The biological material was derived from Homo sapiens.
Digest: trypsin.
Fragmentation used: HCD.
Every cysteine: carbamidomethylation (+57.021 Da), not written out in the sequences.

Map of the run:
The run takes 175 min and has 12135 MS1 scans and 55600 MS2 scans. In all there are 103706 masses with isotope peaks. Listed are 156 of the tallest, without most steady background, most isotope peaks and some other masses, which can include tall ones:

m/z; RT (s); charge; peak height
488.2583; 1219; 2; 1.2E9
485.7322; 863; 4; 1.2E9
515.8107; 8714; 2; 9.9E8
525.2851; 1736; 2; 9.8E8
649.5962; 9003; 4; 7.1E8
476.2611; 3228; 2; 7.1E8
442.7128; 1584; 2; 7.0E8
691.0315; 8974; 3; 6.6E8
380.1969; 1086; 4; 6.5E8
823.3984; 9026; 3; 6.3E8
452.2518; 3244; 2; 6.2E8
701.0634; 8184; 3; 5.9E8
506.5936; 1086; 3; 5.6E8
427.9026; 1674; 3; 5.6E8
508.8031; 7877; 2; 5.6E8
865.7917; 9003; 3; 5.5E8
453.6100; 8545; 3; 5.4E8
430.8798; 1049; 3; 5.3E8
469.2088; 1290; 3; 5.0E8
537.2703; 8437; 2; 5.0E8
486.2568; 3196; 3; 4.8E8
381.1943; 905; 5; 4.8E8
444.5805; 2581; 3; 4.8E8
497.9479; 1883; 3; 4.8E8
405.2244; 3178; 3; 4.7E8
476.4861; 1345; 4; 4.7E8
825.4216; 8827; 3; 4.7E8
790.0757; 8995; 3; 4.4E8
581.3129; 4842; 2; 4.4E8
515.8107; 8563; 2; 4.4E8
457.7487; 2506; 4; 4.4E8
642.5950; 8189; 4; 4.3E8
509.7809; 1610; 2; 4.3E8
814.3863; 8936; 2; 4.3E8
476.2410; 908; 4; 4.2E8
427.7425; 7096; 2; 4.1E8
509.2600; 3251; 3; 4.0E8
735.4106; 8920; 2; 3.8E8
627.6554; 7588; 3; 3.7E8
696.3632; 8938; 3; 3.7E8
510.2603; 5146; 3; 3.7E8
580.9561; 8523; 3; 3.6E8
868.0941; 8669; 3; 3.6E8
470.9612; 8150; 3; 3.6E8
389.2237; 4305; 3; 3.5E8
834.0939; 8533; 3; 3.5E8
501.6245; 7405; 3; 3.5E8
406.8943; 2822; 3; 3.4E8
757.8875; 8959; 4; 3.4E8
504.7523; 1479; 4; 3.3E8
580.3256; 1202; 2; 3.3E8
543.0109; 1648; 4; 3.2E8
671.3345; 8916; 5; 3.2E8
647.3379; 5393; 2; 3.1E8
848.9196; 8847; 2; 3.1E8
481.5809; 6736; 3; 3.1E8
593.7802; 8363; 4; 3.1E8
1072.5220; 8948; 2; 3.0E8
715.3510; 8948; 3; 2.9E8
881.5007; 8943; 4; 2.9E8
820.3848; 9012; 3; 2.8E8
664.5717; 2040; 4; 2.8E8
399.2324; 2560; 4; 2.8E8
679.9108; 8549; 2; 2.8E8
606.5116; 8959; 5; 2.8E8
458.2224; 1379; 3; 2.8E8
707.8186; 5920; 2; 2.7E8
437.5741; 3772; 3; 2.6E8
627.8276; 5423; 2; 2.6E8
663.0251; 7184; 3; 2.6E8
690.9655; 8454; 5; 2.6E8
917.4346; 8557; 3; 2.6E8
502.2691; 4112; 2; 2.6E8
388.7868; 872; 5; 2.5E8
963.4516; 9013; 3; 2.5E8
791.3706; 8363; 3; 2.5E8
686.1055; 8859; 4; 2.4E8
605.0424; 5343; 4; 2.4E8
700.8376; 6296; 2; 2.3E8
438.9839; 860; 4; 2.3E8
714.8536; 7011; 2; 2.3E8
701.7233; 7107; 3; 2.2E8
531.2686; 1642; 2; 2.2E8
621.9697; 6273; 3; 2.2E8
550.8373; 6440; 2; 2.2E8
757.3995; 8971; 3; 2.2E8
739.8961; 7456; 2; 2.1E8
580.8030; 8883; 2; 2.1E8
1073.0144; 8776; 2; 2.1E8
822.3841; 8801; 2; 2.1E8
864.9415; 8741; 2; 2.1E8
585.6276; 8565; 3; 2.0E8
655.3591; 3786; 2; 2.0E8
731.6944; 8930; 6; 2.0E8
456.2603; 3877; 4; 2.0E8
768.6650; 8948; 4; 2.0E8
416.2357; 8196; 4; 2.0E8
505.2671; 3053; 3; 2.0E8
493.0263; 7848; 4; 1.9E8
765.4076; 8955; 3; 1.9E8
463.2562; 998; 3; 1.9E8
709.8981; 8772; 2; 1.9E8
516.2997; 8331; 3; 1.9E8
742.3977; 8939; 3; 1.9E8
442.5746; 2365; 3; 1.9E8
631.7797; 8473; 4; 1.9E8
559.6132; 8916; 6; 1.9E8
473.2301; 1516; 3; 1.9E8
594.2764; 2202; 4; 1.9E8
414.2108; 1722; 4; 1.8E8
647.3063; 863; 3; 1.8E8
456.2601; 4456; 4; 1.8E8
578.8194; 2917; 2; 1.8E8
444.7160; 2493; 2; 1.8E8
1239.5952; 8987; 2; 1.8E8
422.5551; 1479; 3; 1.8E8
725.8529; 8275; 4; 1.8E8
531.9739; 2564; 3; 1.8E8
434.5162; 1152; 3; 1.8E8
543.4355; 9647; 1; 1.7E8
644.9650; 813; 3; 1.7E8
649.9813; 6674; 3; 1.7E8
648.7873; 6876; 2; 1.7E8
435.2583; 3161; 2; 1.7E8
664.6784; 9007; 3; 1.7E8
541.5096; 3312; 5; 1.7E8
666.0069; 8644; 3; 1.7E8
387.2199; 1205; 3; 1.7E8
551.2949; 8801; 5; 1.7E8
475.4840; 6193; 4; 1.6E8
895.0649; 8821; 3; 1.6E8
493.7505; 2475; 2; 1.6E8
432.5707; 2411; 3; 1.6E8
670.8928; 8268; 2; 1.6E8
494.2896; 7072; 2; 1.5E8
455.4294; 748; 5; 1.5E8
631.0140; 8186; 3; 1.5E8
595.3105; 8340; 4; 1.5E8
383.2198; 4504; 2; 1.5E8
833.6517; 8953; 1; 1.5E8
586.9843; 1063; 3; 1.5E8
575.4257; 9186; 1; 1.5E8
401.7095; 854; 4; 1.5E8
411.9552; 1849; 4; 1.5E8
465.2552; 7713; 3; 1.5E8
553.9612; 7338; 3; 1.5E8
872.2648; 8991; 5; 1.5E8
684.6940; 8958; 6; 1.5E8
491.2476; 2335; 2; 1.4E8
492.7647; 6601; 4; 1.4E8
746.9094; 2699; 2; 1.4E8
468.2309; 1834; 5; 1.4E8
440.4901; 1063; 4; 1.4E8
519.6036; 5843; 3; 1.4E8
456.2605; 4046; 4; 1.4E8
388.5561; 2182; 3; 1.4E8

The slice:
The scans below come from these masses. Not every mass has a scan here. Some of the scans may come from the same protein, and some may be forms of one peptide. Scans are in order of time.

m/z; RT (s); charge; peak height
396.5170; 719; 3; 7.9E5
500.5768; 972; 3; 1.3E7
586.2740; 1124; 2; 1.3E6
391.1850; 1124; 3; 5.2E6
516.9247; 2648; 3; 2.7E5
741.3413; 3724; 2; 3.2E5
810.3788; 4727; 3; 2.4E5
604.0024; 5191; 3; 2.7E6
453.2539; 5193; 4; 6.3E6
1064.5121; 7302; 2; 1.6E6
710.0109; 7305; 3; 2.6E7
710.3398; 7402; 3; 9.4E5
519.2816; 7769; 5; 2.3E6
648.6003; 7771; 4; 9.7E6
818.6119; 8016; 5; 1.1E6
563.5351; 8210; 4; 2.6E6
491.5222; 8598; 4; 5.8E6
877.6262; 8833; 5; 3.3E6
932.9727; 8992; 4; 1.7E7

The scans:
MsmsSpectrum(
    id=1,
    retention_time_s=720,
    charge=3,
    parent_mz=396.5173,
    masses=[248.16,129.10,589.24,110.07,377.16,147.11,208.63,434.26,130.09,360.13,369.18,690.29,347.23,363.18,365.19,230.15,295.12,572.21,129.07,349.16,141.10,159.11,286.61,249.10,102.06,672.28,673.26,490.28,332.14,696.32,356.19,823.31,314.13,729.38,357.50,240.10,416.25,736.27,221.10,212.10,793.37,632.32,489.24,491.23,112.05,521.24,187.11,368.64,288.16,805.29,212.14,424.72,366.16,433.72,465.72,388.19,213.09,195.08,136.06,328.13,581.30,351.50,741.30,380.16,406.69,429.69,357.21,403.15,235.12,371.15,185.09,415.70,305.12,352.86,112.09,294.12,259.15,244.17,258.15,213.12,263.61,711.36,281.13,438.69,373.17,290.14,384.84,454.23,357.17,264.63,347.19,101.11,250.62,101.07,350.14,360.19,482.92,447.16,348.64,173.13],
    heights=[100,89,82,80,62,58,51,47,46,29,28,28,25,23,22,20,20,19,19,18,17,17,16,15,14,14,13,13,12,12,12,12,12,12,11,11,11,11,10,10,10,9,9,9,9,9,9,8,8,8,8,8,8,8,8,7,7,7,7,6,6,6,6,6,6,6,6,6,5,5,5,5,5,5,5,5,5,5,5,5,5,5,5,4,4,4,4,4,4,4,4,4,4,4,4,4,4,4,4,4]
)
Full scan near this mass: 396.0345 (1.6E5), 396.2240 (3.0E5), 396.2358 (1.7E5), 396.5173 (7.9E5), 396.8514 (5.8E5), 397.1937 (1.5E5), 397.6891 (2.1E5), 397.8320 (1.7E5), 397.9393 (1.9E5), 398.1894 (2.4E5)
Identified fragments:
* 248.16 = y2
* 129.10 = y1-H2O
* 589.24 = b5-H2O
* 110.07 = H immonium
* 377.16 = b3-H2O
* 147.11 = y1
* 208.63 = y4-H2O 2+
* 434.26 = y4
* 130.09 = y1-NH3
* 690.29 = b6-CH4SO
* 347.23 = y3
* 363.18 = QHP internal
* 230.15 = y2-H2O
* 295.12 = b5-H2O 2+
* 159.11 = SV-CO internal
* 102.06 = a1
* 696.32 = y6
* 823.31 = b7-H2O
* 729.38 = y7-CH4SO
* 240.10 = b2-H2O
* 416.25 = y4-H2O
* 736.27 = b6-H2O
* 793.37 = y7
* 632.32 = y6-CH4SO
* 521.24 = y9-NH3 2+
* 187.11 = SV internal
* 368.64 = b6-H2O 2+
* 288.16 = SVT internal
* 433.72 = y8-CH4SO 2+
* 465.72 = y8 2+
* 388.19 = y7-H2O 2+
* 213.09 = PD internal
* 581.30 = y5
* 235.12 = HP internal
* 185.09 = PD-CO internal
* 101.11 = K immonium
* 101.07 = Q immonium
* 447.16 = PDM[Oxidation]S internal
Top candidate: EQHPDM[Oxidation]SVTK
Conf.: almost certain
Alternative assignments: -
From: Band 4.1-like protein 3 (EPB41L3, Q9Y2J2) (or a close relative)

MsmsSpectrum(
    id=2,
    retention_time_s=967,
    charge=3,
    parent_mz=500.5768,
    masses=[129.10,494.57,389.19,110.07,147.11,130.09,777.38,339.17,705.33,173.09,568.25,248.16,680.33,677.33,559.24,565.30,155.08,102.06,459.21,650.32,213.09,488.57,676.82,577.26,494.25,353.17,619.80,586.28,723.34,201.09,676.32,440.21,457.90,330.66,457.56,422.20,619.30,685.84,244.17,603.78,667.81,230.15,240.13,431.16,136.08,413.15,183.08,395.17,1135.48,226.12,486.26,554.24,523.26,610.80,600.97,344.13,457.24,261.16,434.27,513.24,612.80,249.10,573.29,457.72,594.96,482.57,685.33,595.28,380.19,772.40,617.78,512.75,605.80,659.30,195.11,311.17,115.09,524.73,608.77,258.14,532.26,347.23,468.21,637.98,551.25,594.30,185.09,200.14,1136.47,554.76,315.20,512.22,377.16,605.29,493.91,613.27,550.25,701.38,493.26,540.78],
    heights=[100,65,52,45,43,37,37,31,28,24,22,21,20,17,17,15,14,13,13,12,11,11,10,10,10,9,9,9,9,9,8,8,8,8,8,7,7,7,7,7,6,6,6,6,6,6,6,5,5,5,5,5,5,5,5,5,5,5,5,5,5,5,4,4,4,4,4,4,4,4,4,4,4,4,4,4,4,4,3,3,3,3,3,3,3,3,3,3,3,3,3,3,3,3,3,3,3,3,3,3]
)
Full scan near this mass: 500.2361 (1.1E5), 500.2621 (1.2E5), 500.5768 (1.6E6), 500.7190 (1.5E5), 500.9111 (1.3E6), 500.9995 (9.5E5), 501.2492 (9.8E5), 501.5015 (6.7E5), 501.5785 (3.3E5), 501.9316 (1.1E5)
Compared with scan 1, this peptide measures about 312.18 Da heavier. Recurring here: scan 1's y1, y2 and y3.
Identified fragments:
* 129.10 = y1-H2O
* 494.57 = parent-H2O 3+
* 389.19 = y7 2+
* 110.07 = H immonium
* 147.11 = y1
* 130.09 = y1-NH3
* 777.38 = y7
* 705.33 = b6-H2O
* 173.09 = a2
* 568.25 = b10-H2O 2+
* 248.16 = y2
* 680.33 = y6
* 677.33 = y12-NH3 2+
* 565.30 = y5
* 102.06 = a1
* 459.21 = b8-H2O 2+
* 650.32 = y11 2+
* 213.09 = PD internal
* 577.26 = y10-H2O 2+
* 353.17 = b6-H2O 2+
* 586.28 = b5
* 723.34 = b6
* 201.09 = b2
* 440.21 = b4-H2O
* 457.90 = y12 3+ M+1
* 457.56 = y12 3+
* 685.84 = y12 2+
* 230.15 = y2-H2O
* 240.13 = KE-H2O internal
* 431.16 = PDMS internal
* 183.08 = b2-H2O
* 395.17 = EQH internal
* 1135.48 = b10-H2O
* 523.26 = KEQH internal
* 344.13 = PDM internal
* 457.24 = AKEQ internal
* 513.24 = y9-NH3 2+
* 457.72 = y8 2+
* 380.19 = y7-H2O 2+
* 617.78 = b11-H2O 2+
* 512.75 = y9-H2O 2+
* 311.17 = b3-H2O
* 524.73 = b9-H2O 2+
* 258.14 = KE internal
* 347.23 = y3
* 468.21 = b8 2+
* 185.09 = PD-CO internal
* 200.14 = AK internal
* 1136.47 = b10-NH3
* 377.16 = EQH-H2O internal
Top candidate: EAKEQHPDMSVTK
Conf.: almost certain
Alternative assignments: -
From: Band 4.1-like protein 3 (EPB41L3, Q9Y2J2) (or a close relative)

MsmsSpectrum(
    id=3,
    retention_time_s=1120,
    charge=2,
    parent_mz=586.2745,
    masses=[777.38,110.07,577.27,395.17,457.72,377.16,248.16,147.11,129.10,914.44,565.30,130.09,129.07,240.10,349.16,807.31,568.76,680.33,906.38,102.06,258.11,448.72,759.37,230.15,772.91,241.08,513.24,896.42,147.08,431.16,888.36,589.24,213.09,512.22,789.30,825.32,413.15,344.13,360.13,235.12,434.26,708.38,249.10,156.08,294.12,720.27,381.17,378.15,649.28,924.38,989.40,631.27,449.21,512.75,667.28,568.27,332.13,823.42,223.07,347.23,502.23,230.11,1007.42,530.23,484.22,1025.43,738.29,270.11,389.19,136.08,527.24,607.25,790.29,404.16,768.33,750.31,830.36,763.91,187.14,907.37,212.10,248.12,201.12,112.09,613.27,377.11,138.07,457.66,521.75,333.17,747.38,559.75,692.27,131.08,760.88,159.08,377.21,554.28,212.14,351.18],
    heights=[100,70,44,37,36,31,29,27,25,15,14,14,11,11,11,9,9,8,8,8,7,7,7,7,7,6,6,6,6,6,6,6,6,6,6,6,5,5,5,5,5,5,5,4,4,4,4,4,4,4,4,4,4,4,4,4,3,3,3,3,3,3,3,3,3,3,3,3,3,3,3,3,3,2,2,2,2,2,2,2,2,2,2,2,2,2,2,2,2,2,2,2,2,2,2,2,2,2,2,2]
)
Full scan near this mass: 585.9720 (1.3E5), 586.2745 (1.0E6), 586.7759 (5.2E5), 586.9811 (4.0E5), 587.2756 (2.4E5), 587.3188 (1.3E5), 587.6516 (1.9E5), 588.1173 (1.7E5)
Relative to scan 1, the neutral mass is about 16.00 Da lighter. The peaks in common include that scan's y1, y2, y3 and y4. Shifted by that mass, divided by the ion's charge: scan 1's y5 to 565.30, y6 to 680.33, y7 to 777.38, y8 2+ to 457.72.
Identified fragments:
* 777.38 = y7
* 110.07 = H immonium
* 577.27 = parent-H2O 2+
* 395.17 = b3
* 457.72 = y8 2+
* 377.16 = b3-H2O
* 248.16 = y2
* 147.11 = y1
* 129.10 = y1-H2O
* 914.44 = y8
* 565.30 = y5
* 130.09 = y1-NH3
* 240.10 = b2-H2O
* 807.31 = b7-H2O
* 680.33 = y6
* 906.38 = b8-H2O
* 102.06 = a1
* 258.11 = b2
* 448.72 = y8-H2O 2+
* 759.37 = y7-H2O
* 230.15 = y2-H2O
* 241.08 = b2-NH3
* 513.24 = y9-NH3 2+
* 896.42 = y8-H2O
* 431.16 = PDMS internal
* 589.24 = b5-H2O
* 213.09 = PD internal
* 825.32 = b7
* 344.13 = PDM internal
* 235.12 = HP internal
* 434.26 = y4
* 720.27 = b6-H2O
* 924.38 = b8
* 631.27 = PDMSVT internal
* 449.21 = y8-NH3 2+
* 512.75 = y9-H2O 2+
* 347.23 = y3
* 230.11 = a2
* 1007.42 = b9-H2O
* 530.23 = PDMSV internal
* 1025.43 = b9
* 738.29 = b6
* 389.19 = y7 2+
* 607.25 = b5
* 404.16 = b7-H2O 2+
* 907.37 = b8-NH3
* 201.12 = VT internal
* 521.75 = y9 2+
Top candidate: EQHPDMSVTK
Conf.: almost certain
Alternative assignments: -
From: Band 4.1-like protein 3 (EPB41L3, Q9Y2J2) (or a close relative)

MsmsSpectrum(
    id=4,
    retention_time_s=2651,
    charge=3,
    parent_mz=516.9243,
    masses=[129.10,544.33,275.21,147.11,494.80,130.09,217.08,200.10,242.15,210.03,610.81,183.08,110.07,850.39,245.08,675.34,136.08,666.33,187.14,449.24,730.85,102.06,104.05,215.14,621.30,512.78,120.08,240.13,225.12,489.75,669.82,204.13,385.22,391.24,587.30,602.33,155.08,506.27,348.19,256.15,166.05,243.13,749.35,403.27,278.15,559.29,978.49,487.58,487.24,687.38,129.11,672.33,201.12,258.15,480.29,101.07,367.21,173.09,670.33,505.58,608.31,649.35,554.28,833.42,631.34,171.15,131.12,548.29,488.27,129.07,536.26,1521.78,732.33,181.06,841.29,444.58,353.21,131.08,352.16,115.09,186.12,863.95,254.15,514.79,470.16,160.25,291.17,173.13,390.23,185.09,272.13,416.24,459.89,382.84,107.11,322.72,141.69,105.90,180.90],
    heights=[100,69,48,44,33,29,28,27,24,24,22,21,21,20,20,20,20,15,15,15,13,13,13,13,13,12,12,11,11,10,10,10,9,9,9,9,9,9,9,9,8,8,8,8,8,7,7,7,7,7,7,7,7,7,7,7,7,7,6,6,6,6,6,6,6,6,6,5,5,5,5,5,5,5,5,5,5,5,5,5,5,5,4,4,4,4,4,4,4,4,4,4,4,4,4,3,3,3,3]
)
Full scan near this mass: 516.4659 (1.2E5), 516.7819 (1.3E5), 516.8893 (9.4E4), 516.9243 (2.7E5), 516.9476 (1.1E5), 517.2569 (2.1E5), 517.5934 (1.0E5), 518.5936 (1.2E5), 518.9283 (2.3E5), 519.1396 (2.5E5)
Identified fragments:
* 129.10 = y1-H2O
* 147.11 = y1
* 130.09 = y1-NH3
* 200.10 = b2
* 610.81 = y10 2+
* 183.08 = b2-NH3
* 850.39 = y7
* 675.34 = y11 2+
* 666.33 = y11-H2O 2+
* 730.85 = y12-NH3 2+
* 102.06 = E immonium
* 104.05 = M immonium
* 621.30 = y5
* 489.75 = y8 2+
* 391.24 = y3
* 506.27 = y4
* 749.35 = y6
* 278.15 = y2
* 978.49 = y8
* 101.07 = Q immonium
* 554.28 = y9 2+
* 732.33 = y6-NH3
Top candidate: AQELEKTQDDLMK
Conf.: almost certain
Alternative assignments: -
From: Band 4.1-like protein 3 (EPB41L3, Q9Y2J2)

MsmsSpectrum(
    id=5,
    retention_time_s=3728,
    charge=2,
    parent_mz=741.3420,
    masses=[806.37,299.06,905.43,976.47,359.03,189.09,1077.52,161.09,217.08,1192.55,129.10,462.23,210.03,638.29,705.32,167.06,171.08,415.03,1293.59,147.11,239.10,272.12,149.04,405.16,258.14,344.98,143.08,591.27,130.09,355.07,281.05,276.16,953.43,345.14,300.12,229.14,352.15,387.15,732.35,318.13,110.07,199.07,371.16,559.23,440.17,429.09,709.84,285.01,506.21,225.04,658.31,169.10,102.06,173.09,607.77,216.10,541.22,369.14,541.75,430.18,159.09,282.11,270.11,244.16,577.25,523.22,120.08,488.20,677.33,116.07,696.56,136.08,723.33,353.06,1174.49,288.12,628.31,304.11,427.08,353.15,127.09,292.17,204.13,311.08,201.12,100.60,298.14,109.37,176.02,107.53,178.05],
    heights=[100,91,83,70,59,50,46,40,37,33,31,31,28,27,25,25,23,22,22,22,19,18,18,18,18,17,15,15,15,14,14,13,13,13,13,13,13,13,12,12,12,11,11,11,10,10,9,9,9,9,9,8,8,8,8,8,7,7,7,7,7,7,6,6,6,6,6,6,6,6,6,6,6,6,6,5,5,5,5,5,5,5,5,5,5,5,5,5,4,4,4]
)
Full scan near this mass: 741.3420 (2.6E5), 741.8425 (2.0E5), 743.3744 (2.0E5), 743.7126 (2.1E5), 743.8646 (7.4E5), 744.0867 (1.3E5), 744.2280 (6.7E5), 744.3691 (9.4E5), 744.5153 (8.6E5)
Identified fragments:
* 806.37 = y6
* 905.43 = y7
* 976.47 = y8
* 189.09 = b2
* 1077.52 = y9
* 161.09 = a2
* 217.08 = TD internal
* 1192.55 = y10
* 129.10 = y1-H2O
* 462.23 = y3
* 638.29 = y11-H2O 2+
* 705.32 = y5
* 171.08 = b2-H2O
* 1293.59 = y11
* 147.11 = y1
* 272.12 = b3-H2O
* 405.16 = b4
* 258.14 = y2-H2O
* 591.27 = y4
* 130.09 = y1-NH3
* 276.16 = y2
* 345.14 = TNE internal
* 300.12 = TDT-H2O internal
* 387.15 = b4-H2O
* 318.13 = TDT internal
* 199.07 = TD-H2O internal
* 559.23 = b6-H2O
* 506.21 = b5
* 658.31 = b7-H2O
* 102.06 = E immonium
* 173.09 = TA internal
* 216.10 = TN internal
* 159.09 = W immonium
* 270.11 = DTA-H2O internal
* 577.25 = b6
* 488.20 = b5-H2O
* 288.12 = DTA internal
* 304.11 = STD internal
* 201.12 = VT internal
Top candidate: TSTDTAVTNEWEK
Conf.: almost certain
Alternative assignments: -
From: Band 4.1-like protein 3 (EPB41L3, Q9Y2J2)

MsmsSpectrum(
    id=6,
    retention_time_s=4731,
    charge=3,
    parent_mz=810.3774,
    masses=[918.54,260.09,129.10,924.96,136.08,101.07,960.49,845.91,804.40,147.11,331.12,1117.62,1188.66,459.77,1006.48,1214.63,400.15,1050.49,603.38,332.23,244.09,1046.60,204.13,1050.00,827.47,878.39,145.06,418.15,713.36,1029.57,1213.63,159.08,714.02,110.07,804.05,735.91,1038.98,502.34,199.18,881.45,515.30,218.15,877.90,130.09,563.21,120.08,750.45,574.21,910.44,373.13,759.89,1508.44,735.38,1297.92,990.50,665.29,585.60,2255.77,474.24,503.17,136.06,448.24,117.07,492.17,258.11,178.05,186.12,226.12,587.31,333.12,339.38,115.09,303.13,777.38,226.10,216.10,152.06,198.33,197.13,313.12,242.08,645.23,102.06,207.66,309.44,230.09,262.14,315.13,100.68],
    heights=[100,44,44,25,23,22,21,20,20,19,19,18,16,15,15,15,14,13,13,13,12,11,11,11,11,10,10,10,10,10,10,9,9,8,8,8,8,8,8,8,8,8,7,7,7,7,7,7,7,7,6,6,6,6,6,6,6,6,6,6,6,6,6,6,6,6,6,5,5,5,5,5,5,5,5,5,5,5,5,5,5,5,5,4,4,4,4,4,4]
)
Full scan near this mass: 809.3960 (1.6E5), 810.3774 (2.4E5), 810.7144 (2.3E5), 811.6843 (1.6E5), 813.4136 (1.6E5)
Identified fragments:
* 918.54 = y9
* 260.09 = b3
* 129.10 = y1-H2O
* 924.96 = y20 2+
* 136.08 = Y immonium
* 101.07 = Q immonium
* 845.91 = y18 2+
* 147.11 = y1
* 331.12 = b4
* 1117.62 = y11
* 1188.66 = y12
* 459.77 = y9 2+
* 1006.48 = y21 2+
* 400.15 = b5-H2O
* 603.38 = y6
* 332.23 = y3
* 244.09 = GDA internal
* 1046.60 = y10
* 204.13 = y2
* 1050.00 = y22 2+
* 145.06 = b2
* 418.15 = b5
* 1029.57 = y10-NH3
* 159.08 = AS internal
* 502.34 = y5
* 881.45 = y19 2+
* 515.30 = y10-NH3 2+
* 130.09 = y1-NH3
* 563.21 = b6-H2O
* 120.08 = F immonium
* 750.45 = y7
* 759.89 = y16 2+
* 117.07 = a2
* 258.11 = DAA internal
* 186.12 = y2-H2O
* 587.31 = PAFTGI internal
* 303.13 = a4
* 216.10 = SAG internal
* 313.12 = b4-H2O
* 242.08 = b3-H2O
* 315.13 = GDAA internal
Top candidate: SGDASYSAGDSGDAAAQPAFTGIKGK
Conf.: almost certain
Alternative assignments: -
From: Band 4.1-like protein 3 (EPB41L3, Q9Y2J2)

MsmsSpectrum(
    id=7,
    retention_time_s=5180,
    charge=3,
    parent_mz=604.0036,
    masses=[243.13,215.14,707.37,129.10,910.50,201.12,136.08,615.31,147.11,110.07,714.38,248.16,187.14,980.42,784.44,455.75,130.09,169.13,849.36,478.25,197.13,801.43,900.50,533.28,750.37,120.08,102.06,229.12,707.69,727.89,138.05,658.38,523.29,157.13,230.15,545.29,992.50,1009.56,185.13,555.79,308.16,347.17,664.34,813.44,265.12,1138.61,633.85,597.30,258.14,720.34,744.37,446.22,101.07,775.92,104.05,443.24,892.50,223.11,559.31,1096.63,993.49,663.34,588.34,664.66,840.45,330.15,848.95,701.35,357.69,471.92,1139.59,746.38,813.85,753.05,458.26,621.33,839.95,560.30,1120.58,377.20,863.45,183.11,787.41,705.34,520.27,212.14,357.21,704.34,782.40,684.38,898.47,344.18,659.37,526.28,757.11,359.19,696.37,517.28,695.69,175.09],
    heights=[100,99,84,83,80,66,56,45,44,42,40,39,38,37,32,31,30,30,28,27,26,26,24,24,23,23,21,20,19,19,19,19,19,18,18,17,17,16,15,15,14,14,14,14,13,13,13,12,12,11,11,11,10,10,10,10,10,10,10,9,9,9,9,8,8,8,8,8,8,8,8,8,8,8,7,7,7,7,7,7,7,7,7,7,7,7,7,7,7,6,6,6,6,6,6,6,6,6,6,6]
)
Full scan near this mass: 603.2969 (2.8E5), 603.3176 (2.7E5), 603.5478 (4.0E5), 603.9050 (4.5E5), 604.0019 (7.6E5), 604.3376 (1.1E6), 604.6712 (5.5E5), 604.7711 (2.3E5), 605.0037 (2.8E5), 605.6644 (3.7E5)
Identified fragments:
* 243.13 = b2
* 215.14 = a2
* 129.10 = y1-H2O
* 910.50 = y8
* 201.12 = IS internal
* 615.31 = y5
* 147.11 = y1
* 110.07 = H immonium
* 714.38 = y6
* 248.16 = y2
* 784.44 = y14 2+
* 455.75 = y8 2+
* 130.09 = y1-NH3
* 169.13 = VP-CO internal
* 478.25 = y4
* 197.13 = VP internal
* 801.43 = b7
* 900.50 = b8
* 102.06 = E immonium
* 229.12 = EV internal
* 727.89 = y13 2+
* 523.29 = y14 3+
* 230.15 = y2-H2O
* 1009.56 = y9
* 308.16 = y5 2+
* 813.44 = y7
* 1138.61 = y10
* 633.85 = y11 2+
* 597.30 = y5-H2O
* 258.14 = KE internal
* 446.22 = STKE internal
* 775.92 = y14-NH3 2+
* 1096.63 = b10
* 663.34 = PVVHTE internal
* 840.45 = y15-NH3 2+
* 848.95 = y15 2+
* 357.69 = y6 2+
* 458.26 = TKEV internal
* 839.95 = y15-H2O 2+
* 377.20 = y3
* 183.11 = IS-H2O internal
* 357.21 = KEV internal
* 684.38 = y12 2+
* 526.28 = b5-H2O
* 359.19 = y3-H2O
* 696.37 = y6-H2O
Top candidate: LEISTKEVPVVHTETK
Conf.: almost certain
Alternative assignments: -
From: Band 4.1-like protein 3 (EPB41L3, Q9Y2J2)

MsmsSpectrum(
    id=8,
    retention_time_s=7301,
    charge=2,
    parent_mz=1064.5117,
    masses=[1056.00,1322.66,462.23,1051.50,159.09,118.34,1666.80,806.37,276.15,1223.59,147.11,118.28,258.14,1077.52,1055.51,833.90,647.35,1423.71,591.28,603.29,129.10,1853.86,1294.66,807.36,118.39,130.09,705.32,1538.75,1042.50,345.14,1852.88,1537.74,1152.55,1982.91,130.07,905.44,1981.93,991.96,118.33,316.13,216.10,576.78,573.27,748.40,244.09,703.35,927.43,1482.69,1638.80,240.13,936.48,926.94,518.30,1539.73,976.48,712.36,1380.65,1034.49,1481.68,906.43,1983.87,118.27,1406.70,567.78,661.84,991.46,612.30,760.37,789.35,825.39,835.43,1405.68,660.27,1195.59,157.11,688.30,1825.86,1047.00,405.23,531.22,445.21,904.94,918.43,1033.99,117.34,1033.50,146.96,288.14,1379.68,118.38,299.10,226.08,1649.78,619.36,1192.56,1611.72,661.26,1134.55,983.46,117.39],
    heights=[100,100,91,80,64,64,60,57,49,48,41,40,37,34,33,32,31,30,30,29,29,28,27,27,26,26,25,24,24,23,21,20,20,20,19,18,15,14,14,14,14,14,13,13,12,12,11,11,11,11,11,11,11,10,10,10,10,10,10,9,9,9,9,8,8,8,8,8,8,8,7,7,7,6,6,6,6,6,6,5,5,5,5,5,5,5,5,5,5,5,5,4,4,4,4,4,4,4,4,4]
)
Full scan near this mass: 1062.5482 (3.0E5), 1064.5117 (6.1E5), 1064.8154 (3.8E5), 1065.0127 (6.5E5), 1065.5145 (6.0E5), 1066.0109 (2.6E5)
Against scan 5, the neutral mass is about 646.34 Da heavier. The peaks in common include scan 5's y3, y4, y5, y6, y7, y8, y9 and y10. Moved by the same mass: that scan's b2 to 835.43 (b7 here), b4 to 1051.50 (b9 here), b5 to 1152.55 (b10 here), b6 to 1223.59 (b11 here).
Identified fragments:
* 1056.00 = parent-NH3 2+
* 1322.66 = b12
* 462.23 = y3
* 1051.50 = b9
* 159.09 = W immonium
* 1666.80 = b15
* 806.37 = y6
* 276.15 = y2
* 1223.59 = b11
* 147.11 = y1
* 258.14 = y2-H2O
* 1077.52 = y9
* 1055.51 = parent-H2O 2+
* 833.90 = b15 2+
* 647.35 = b5
* 1423.71 = b13
* 591.28 = y4
* 603.29 = b11-H2O 2+
* 129.10 = y1-H2O
* 1853.86 = y16-NH3
* 1294.66 = a12
* 130.09 = y1-NH3
* 705.32 = y5
* 1538.75 = b14 M+1
* 345.14 = TNE internal
* 1852.88 = b16
* 1537.74 = b14
* 1152.55 = b10
* 905.44 = y7
* 1981.93 = b17
* 991.96 = b17 2+ M+1
* 316.13 = EW internal
* 216.10 = TN internal
* 576.78 = b10 2+
* 573.27 = y4-H2O
* 748.40 = b6
* 244.09 = NE internal
* 703.35 = b13-H2O 2+
* 927.43 = y16-NH3 2+
* 1482.69 = y13 M+1
* 1638.80 = a15
* 936.48 = b8
* 926.94 = b16 2+
* 518.30 = b4
* 976.48 = y8
* 712.36 = b13 2+
* 1380.65 = y12
* 1034.49 = b9-NH3
* 1481.68 = y13
* 1406.70 = b13-NH3
* 567.78 = b10-H2O 2+
* 661.84 = b12 2+
* 991.46 = b17 2+
* 612.30 = b11 2+
* 760.37 = b14-H2O 2+
* 789.35 = y6-NH3
* 825.39 = b15-NH3 2+
* 835.43 = b7
* 1405.68 = b13-H2O
* 688.30 = y5-NH3
* 405.23 = b3
* 531.22 = TNEW internal
* 445.21 = y3-NH3
* 918.43 = b16-NH3 2+
* 1033.50 = b9-H2O
* 288.14 = EW-CO internal
* 226.08 = NE-H2O internal
* 1649.78 = b15-NH3
* 619.36 = a5
* 1192.56 = y10
* 1134.55 = b10-H2O
Top candidate: RTFLETSTDTAVTNEWEK
Conf.: almost certain
Alternative assignments: -
From: Band 4.1-like protein 3 (EPB41L3, Q9Y2J2)

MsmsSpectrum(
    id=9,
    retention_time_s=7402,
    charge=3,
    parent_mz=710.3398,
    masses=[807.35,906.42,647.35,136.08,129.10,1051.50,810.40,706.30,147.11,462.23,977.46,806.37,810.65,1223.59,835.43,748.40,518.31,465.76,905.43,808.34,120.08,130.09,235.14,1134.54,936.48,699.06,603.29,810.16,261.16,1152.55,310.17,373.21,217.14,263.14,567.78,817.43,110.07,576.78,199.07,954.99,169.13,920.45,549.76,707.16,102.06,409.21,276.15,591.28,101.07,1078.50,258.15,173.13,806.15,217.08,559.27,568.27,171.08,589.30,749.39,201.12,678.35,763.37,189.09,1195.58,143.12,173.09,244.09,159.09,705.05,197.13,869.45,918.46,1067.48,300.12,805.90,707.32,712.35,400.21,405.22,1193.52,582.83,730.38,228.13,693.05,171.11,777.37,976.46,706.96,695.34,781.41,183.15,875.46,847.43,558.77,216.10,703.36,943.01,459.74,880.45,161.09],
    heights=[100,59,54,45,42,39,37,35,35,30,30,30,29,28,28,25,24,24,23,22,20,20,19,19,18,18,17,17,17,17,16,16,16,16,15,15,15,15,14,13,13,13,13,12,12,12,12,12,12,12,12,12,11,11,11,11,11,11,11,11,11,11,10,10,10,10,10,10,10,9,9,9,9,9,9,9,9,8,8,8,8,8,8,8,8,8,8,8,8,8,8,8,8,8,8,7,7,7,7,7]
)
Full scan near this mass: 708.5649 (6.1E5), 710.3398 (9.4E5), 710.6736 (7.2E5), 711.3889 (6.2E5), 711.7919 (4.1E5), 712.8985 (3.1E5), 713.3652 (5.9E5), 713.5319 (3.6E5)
Against scan 8, the neutral mass is about 0.99 Da heavier. Recurring here: that scan's b10, b10 2+, b11, b13 2+, y1, y2, y3 and y4. Shifted by that mass: scan 8's y5 to 706.30, y6 to 807.35, y7 to 906.42, y8 to 977.46, y9 to 1078.50.
Identified fragments:
* 807.35 = y6
* 906.42 = y7
* 647.35 = b5
* 129.10 = y1-H2O
* 1051.50 = b9
* 706.30 = y5
* 147.11 = y1
* 462.23 = y3
* 977.46 = y8
* 1223.59 = b11
* 835.43 = b7
* 748.40 = b6
* 518.31 = b4
* 120.08 = F immonium
* 130.09 = y1-NH3
* 1134.54 = b10-H2O
* 936.48 = b8
* 603.29 = b11-H2O 2+
* 261.16 = FL internal
* 1152.55 = b10
* 373.21 = TAVT internal
* 567.78 = b10-H2O 2+
* 576.78 = b10 2+
* 199.07 = TD-H2O internal
* 102.06 = E immonium
* 409.21 = b7-H2O 2+
* 276.15 = y2
* 591.28 = y4
* 1078.50 = y9
* 258.15 = y2-H2O
* 173.13 = VT-CO internal
* 217.08 = TD internal
* 568.27 = b10-NH3 2+
* 171.08 = TS-H2O internal
* 201.12 = VT internal
* 189.09 = TS internal
* 143.12 = AV-CO internal
* 173.09 = TA internal
* 159.09 = W immonium
* 918.46 = b8-H2O
* 712.35 = b13 2+
* 405.22 = b3
* 1193.52 = y10
* 730.38 = b6-H2O
* 171.11 = AV internal
* 459.74 = b8-H2O 2+
* 161.09 = TS-CO internal
Top candidate: RTFLETSTDTAVTN[Deamidated]EWEK
Conf.: almost certain
Alternative assignments: -
From: Band 4.1-like protein 3 (EPB41L3, Q9Y2J2)

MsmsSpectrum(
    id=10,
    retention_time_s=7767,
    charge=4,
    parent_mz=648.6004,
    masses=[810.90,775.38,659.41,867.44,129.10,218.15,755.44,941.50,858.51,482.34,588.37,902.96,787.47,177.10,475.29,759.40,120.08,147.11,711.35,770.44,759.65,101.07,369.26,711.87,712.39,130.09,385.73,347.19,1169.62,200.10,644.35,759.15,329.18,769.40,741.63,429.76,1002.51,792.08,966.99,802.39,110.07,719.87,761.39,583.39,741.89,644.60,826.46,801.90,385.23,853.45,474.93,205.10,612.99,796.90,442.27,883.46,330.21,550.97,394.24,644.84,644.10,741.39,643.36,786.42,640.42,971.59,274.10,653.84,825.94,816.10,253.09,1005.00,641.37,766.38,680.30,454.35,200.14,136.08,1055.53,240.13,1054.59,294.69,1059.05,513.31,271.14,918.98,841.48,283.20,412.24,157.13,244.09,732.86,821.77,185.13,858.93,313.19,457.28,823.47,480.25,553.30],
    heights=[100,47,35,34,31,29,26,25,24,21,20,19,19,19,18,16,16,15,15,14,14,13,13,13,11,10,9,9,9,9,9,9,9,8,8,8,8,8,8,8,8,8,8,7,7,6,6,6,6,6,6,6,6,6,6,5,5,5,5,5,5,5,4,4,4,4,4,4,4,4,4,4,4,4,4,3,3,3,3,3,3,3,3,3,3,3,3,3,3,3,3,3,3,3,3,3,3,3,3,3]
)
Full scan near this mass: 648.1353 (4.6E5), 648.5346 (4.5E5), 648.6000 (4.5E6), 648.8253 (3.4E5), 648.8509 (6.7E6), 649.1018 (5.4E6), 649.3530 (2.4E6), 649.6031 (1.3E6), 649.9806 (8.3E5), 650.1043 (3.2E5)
Identified fragments:
* 810.90 = b15 2+
* 775.38 = b14 2+
* 659.41 = y6
* 867.44 = b16 2+
* 129.10 = y1-H2O
* 218.15 = y2
* 755.44 = b7
* 941.50 = b9
* 858.51 = y8
* 482.34 = b4
* 588.37 = y5
* 902.96 = b17 2+
* 787.47 = y7
* 475.29 = y4
* 147.11 = y1
* 711.35 = b13 2+
* 770.44 = y7-NH3
* 101.07 = Q immonium
* 369.26 = b3
* 130.09 = y1-NH3
* 385.73 = y7-NH3 2+
* 347.19 = y3
* 1169.62 = b11
* 200.10 = QA internal
* 644.35 = parent-NH3 4+
* 329.18 = y3-H2O
* 769.40 = y14 2+
* 429.76 = y8 2+
* 1002.51 = b19 2+
* 792.08 = b22 3+
* 966.99 = b18 2+
* 802.39 = b15-NH3 2+
* 110.07 = H immonium
* 583.39 = b5
* 644.60 = parent-NH3 4+ M+1
* 801.90 = b15-H2O 2+
* 385.23 = y7-H2O 2+
* 474.93 = y13 3+
* 612.99 = y17 3+
* 442.27 = AIKE internal
* 883.46 = y16 2+
* 330.21 = y6 2+
* 550.97 = y15 3+
* 394.24 = y7 2+
* 644.84 = b12-H2O 2+
* 644.10 = parent-H2O 4+
* 643.36 = y12 2+
* 971.59 = y9
* 274.10 = TGD internal
* 653.84 = b12 2+
* 825.94 = y15 2+
* 253.09 = DH internal
* 1005.00 = y19 2+
* 766.38 = b14-H2O 2+
* 454.35 = a4
* 200.14 = y2-H2O
* 1054.59 = b10
* 294.69 = y5 2+
* 1059.05 = b20 2+
* 271.14 = AQA internal
* 918.98 = y17 2+
* 841.48 = y8-NH3
* 283.20 = b5-H2O 2+
* 157.13 = AL-CO internal
* 244.09 = DQ internal
* 185.13 = AL internal
* 858.93 = b16-NH3 2+
* 313.19 = QAL internal
* 457.28 = y4-H2O
Top candidate: RIVITGDADIDHDQALAQAIKEAK
Conf.: almost certain
Alternative assignments: -
From: Band 4.1-like protein 3 (EPB41L3, Q9Y2J2)

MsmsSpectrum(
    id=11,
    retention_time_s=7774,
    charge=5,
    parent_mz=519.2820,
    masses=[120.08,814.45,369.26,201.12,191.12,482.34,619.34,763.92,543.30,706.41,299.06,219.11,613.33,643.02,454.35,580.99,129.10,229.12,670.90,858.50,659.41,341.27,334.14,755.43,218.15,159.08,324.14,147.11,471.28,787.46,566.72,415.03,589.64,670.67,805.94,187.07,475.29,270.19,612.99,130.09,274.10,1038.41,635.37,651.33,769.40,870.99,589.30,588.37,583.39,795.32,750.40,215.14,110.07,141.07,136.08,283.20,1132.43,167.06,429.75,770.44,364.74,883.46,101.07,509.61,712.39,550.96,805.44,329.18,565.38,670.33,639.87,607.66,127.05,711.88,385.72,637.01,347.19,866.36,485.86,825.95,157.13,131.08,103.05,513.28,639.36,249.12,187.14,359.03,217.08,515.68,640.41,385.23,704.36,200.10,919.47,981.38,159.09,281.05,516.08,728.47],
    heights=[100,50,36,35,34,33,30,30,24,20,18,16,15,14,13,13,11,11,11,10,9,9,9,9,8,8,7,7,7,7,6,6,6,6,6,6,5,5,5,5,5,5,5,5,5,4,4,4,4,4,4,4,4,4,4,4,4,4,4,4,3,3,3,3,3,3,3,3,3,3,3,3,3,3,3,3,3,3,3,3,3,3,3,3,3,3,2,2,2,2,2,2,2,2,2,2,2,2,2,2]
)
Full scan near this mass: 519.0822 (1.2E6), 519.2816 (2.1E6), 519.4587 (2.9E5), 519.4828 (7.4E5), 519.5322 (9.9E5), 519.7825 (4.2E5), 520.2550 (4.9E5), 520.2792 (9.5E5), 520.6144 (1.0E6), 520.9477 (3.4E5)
Identified fragments:
* 369.26 = b3
* 201.12 = y2-NH3
* 482.34 = b4
* 454.35 = a4
* 129.10 = y1-H2O
* 858.50 = y8
* 659.41 = y6
* 341.27 = a3
* 755.43 = b7
* 218.15 = y2
* 147.11 = y1
* 787.46 = y7
* 589.64 = y16 3+ M+1
* 670.67 = y19 3+ M+1
* 475.29 = y4
* 270.19 = b2
* 612.99 = y17 3+
* 130.09 = y1-NH3
* 274.10 = TGD internal
* 651.33 = y18 3+
* 769.40 = y14 2+
* 589.30 = y16 3+
* 588.37 = y5
* 583.39 = b5
* 110.07 = H immonium
* 283.20 = b5-H2O 2+
* 429.75 = y8 2+
* 770.44 = y7-NH3
* 883.46 = y16 2+
* 101.07 = Q immonium
* 712.39 = y13 2+ M+1
* 550.96 = y15 3+
* 329.18 = y3-H2O
* 565.38 = b5-H2O
* 670.33 = y19 3+
* 711.88 = y13 2+
* 385.72 = y7-NH3 2+
* 347.19 = y3
* 825.95 = y15 2+
* 513.28 = y14 3+
* 515.68 = parent-NH3 5+
* 640.41 = b6
* 385.23 = y7-H2O 2+
Top candidate: RIVITGDADIDHDQALAQAIKEAK at M+1
Conf.: almost certain
Alternative assignments: -
From: Band 4.1-like protein 3 (EPB41L3, Q9Y2J2)

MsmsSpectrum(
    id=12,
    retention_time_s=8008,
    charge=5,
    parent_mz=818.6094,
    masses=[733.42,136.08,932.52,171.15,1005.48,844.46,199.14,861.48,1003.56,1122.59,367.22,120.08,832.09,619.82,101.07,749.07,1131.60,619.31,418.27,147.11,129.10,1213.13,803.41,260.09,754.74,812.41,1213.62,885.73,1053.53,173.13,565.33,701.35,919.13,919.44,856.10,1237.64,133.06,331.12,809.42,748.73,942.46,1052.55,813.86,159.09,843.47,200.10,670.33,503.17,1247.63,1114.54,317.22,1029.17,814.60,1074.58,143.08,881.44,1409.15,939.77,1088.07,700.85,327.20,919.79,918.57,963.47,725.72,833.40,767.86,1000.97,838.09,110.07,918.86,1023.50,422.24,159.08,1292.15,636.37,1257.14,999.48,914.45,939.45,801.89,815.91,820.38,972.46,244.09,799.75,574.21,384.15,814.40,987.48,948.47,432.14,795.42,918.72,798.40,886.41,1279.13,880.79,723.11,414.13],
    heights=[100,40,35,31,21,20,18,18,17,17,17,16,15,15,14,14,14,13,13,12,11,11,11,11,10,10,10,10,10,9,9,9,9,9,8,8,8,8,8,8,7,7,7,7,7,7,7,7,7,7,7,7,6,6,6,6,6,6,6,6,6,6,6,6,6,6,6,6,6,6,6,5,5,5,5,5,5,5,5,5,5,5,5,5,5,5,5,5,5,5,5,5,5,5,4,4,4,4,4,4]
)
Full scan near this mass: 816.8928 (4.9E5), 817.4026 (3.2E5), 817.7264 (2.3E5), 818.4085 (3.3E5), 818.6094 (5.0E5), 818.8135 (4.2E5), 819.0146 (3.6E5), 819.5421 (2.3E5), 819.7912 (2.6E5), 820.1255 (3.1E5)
Identified fragments:
* 733.42 = y7
* 136.08 = Y immonium
* 932.52 = y9
* 171.15 = a2
* 1005.48 = b29 3+
* 844.46 = y8-NH3
* 199.14 = b2
* 861.48 = y8
* 1003.56 = y10
* 1122.59 = b21-H2O 2+
* 367.22 = y7 2+
* 120.08 = F immonium
* 101.07 = Q immonium
* 1131.60 = b21 2+
* 418.27 = y4
* 147.11 = y1
* 129.10 = y1-H2O
* 1213.13 = b22 2+
* 260.09 = SGD internal
* 754.74 = b21 3+
* 565.33 = y5
* 919.13 = b26 3+
* 331.12 = ASGD internal
* 1052.55 = b19 2+
* 843.47 = y8-H2O
* 200.10 = AQ internal
* 1247.63 = b23-H2O 2+
* 317.22 = y3
* 1029.17 = b30 3+
* 1074.58 = y11
* 143.08 = AA internal
* 1088.07 = b20 2+
* 327.20 = b3
* 725.72 = b20 3+
* 838.09 = b23 3+
* 110.07 = H immonium
* 422.24 = y8-H2O 2+
* 159.08 = AS internal
* 1292.15 = b24 2+
* 636.37 = y6
* 244.09 = GDA internal
* 880.79 = b25 3+
Top candidate: VVQETVLVEERRVVHASGDASYSAGDSGDAAAQPAFTGIK at M+1
Conf.: less likely
Alternative assignments: -
From: Band 4.1-like protein 3 (EPB41L3, Q9Y2J2), if the peptide is right

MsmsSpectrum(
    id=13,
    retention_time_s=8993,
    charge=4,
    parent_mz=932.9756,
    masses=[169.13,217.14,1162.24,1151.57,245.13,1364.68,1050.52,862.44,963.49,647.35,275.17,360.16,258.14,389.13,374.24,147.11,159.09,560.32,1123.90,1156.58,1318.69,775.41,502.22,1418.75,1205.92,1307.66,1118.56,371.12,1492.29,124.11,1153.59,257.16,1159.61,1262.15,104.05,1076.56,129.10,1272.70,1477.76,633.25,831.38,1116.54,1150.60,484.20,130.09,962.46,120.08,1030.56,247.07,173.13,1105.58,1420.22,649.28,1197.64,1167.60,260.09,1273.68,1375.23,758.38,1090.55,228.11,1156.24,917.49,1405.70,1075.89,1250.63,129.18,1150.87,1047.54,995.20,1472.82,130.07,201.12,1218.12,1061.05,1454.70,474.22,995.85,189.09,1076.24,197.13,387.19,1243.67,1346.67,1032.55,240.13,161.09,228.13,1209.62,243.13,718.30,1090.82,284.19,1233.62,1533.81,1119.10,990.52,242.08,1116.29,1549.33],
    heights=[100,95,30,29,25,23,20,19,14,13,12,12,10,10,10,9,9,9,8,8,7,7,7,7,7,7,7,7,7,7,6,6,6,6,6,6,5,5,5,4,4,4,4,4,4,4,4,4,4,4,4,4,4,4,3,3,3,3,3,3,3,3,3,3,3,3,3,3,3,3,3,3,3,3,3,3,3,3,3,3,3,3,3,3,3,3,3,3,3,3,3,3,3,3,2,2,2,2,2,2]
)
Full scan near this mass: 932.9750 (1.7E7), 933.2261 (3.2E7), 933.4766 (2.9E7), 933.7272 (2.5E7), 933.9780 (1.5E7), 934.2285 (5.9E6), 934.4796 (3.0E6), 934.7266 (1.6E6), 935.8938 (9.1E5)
Identified fragments:
* 217.14 = a2
* 1151.57 = y10
* 245.13 = b2
* 1364.68 = y13
* 1050.52 = y9
* 862.44 = y7
* 963.49 = y8
* 647.35 = y5
* 275.17 = y2
* 360.16 = b3
* 258.14 = y2-NH3
* 389.13 = DGSE internal
* 374.24 = y3
* 147.11 = y1
* 159.09 = W immonium
* 560.32 = y4
* 1318.69 = y24 2+
* 775.41 = y6
* 1418.75 = y26 2+
* 1307.66 = y12
* 1492.29 = y27 2+
* 257.16 = y2-H2O
* 1262.15 = y23 2+
* 104.05 = M immonium
* 129.10 = y1-H2O
* 1477.76 = y14
* 633.25 = b6
* 130.09 = y1-NH3
* 120.08 = F immonium
* 247.07 = MD internal
* 173.13 = SL-CO internal
* 260.09 = DGS internal
* 1375.23 = y25 2+
* 758.38 = y6-NH3
* 1075.89 = y29 3+
* 1250.63 = y11
* 201.12 = SL internal
* 189.09 = TS internal
* 387.19 = GSEI internal
* 1346.67 = y13-H2O
* 161.09 = TS-CO internal
* 228.13 = VQ internal
* 243.13 = EI internal
* 242.08 = DGS-H2O internal
Top candidate: LMDGSEIFSLLESARKPTEFIGGVTSTSQSWVQK
Conf.: almost certain
Alternative assignments: -
From: Band 4.1-like protein 3 (EPB41L3, Q9Y2J2)

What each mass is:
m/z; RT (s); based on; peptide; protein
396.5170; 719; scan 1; EQHPDM[Oxidation]SVTK; EPB41L3 (or a close relative)
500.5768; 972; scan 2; EAKEQHPDMSVTK; EPB41L3 (or a close relative)
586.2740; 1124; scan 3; EQHPDMSVTK; EPB41L3 (or a close relative)
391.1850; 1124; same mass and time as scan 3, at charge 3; EQHPDMSVTK; EPB41L3 (or a close relative)
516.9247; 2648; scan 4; AQELEKTQDDLMK; EPB41L3
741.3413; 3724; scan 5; TSTDTAVTNEWEK; EPB41L3
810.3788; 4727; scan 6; SGDASYSAGDSGDAAAQPAFTGIKGK; EPB41L3
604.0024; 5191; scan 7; LEISTKEVPVVHTETK; EPB41L3
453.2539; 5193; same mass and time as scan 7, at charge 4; LEISTKEVPVVHTETK; EPB41L3
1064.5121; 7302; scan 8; RTFLETSTDTAVTNEWEK; EPB41L3
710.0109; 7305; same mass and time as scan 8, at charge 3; RTFLETSTDTAVTNEWEK; EPB41L3
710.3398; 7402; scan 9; RTFLETSTDTAVTN[Deamidated]EWEK; EPB41L3
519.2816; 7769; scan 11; RIVITGDADIDHDQALAQAIKEAK at M+1; EPB41L3
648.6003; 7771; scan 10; RIVITGDADIDHDQALAQAIKEAK; EPB41L3
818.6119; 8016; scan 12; VVQETVLVEERRVVHASGDASYSAGDSGDAAAQPAFTGIK at M+1 (only a guess); EPB41L3, if the peptide is right
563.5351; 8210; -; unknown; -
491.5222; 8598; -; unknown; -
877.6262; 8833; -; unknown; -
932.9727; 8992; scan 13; LMDGSEIFSLLESARKPTEFIGGVTSTSQSWVQK; EPB41L3

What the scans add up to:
- Scans 1, 2, 3, 4, 5, 6, 7, 8, 9, 10, 11 and 13: 9 peptides of Band 4.1-like protein 3 (EPB41L3, Q9Y2J2). These scans cover residues 718-730, 740-757, 792-825, 867-892, 968-983 and 1038-1071 of its 1087 residues. 2 of the peptides could also come from a close relative. Scan 12 may belong here too.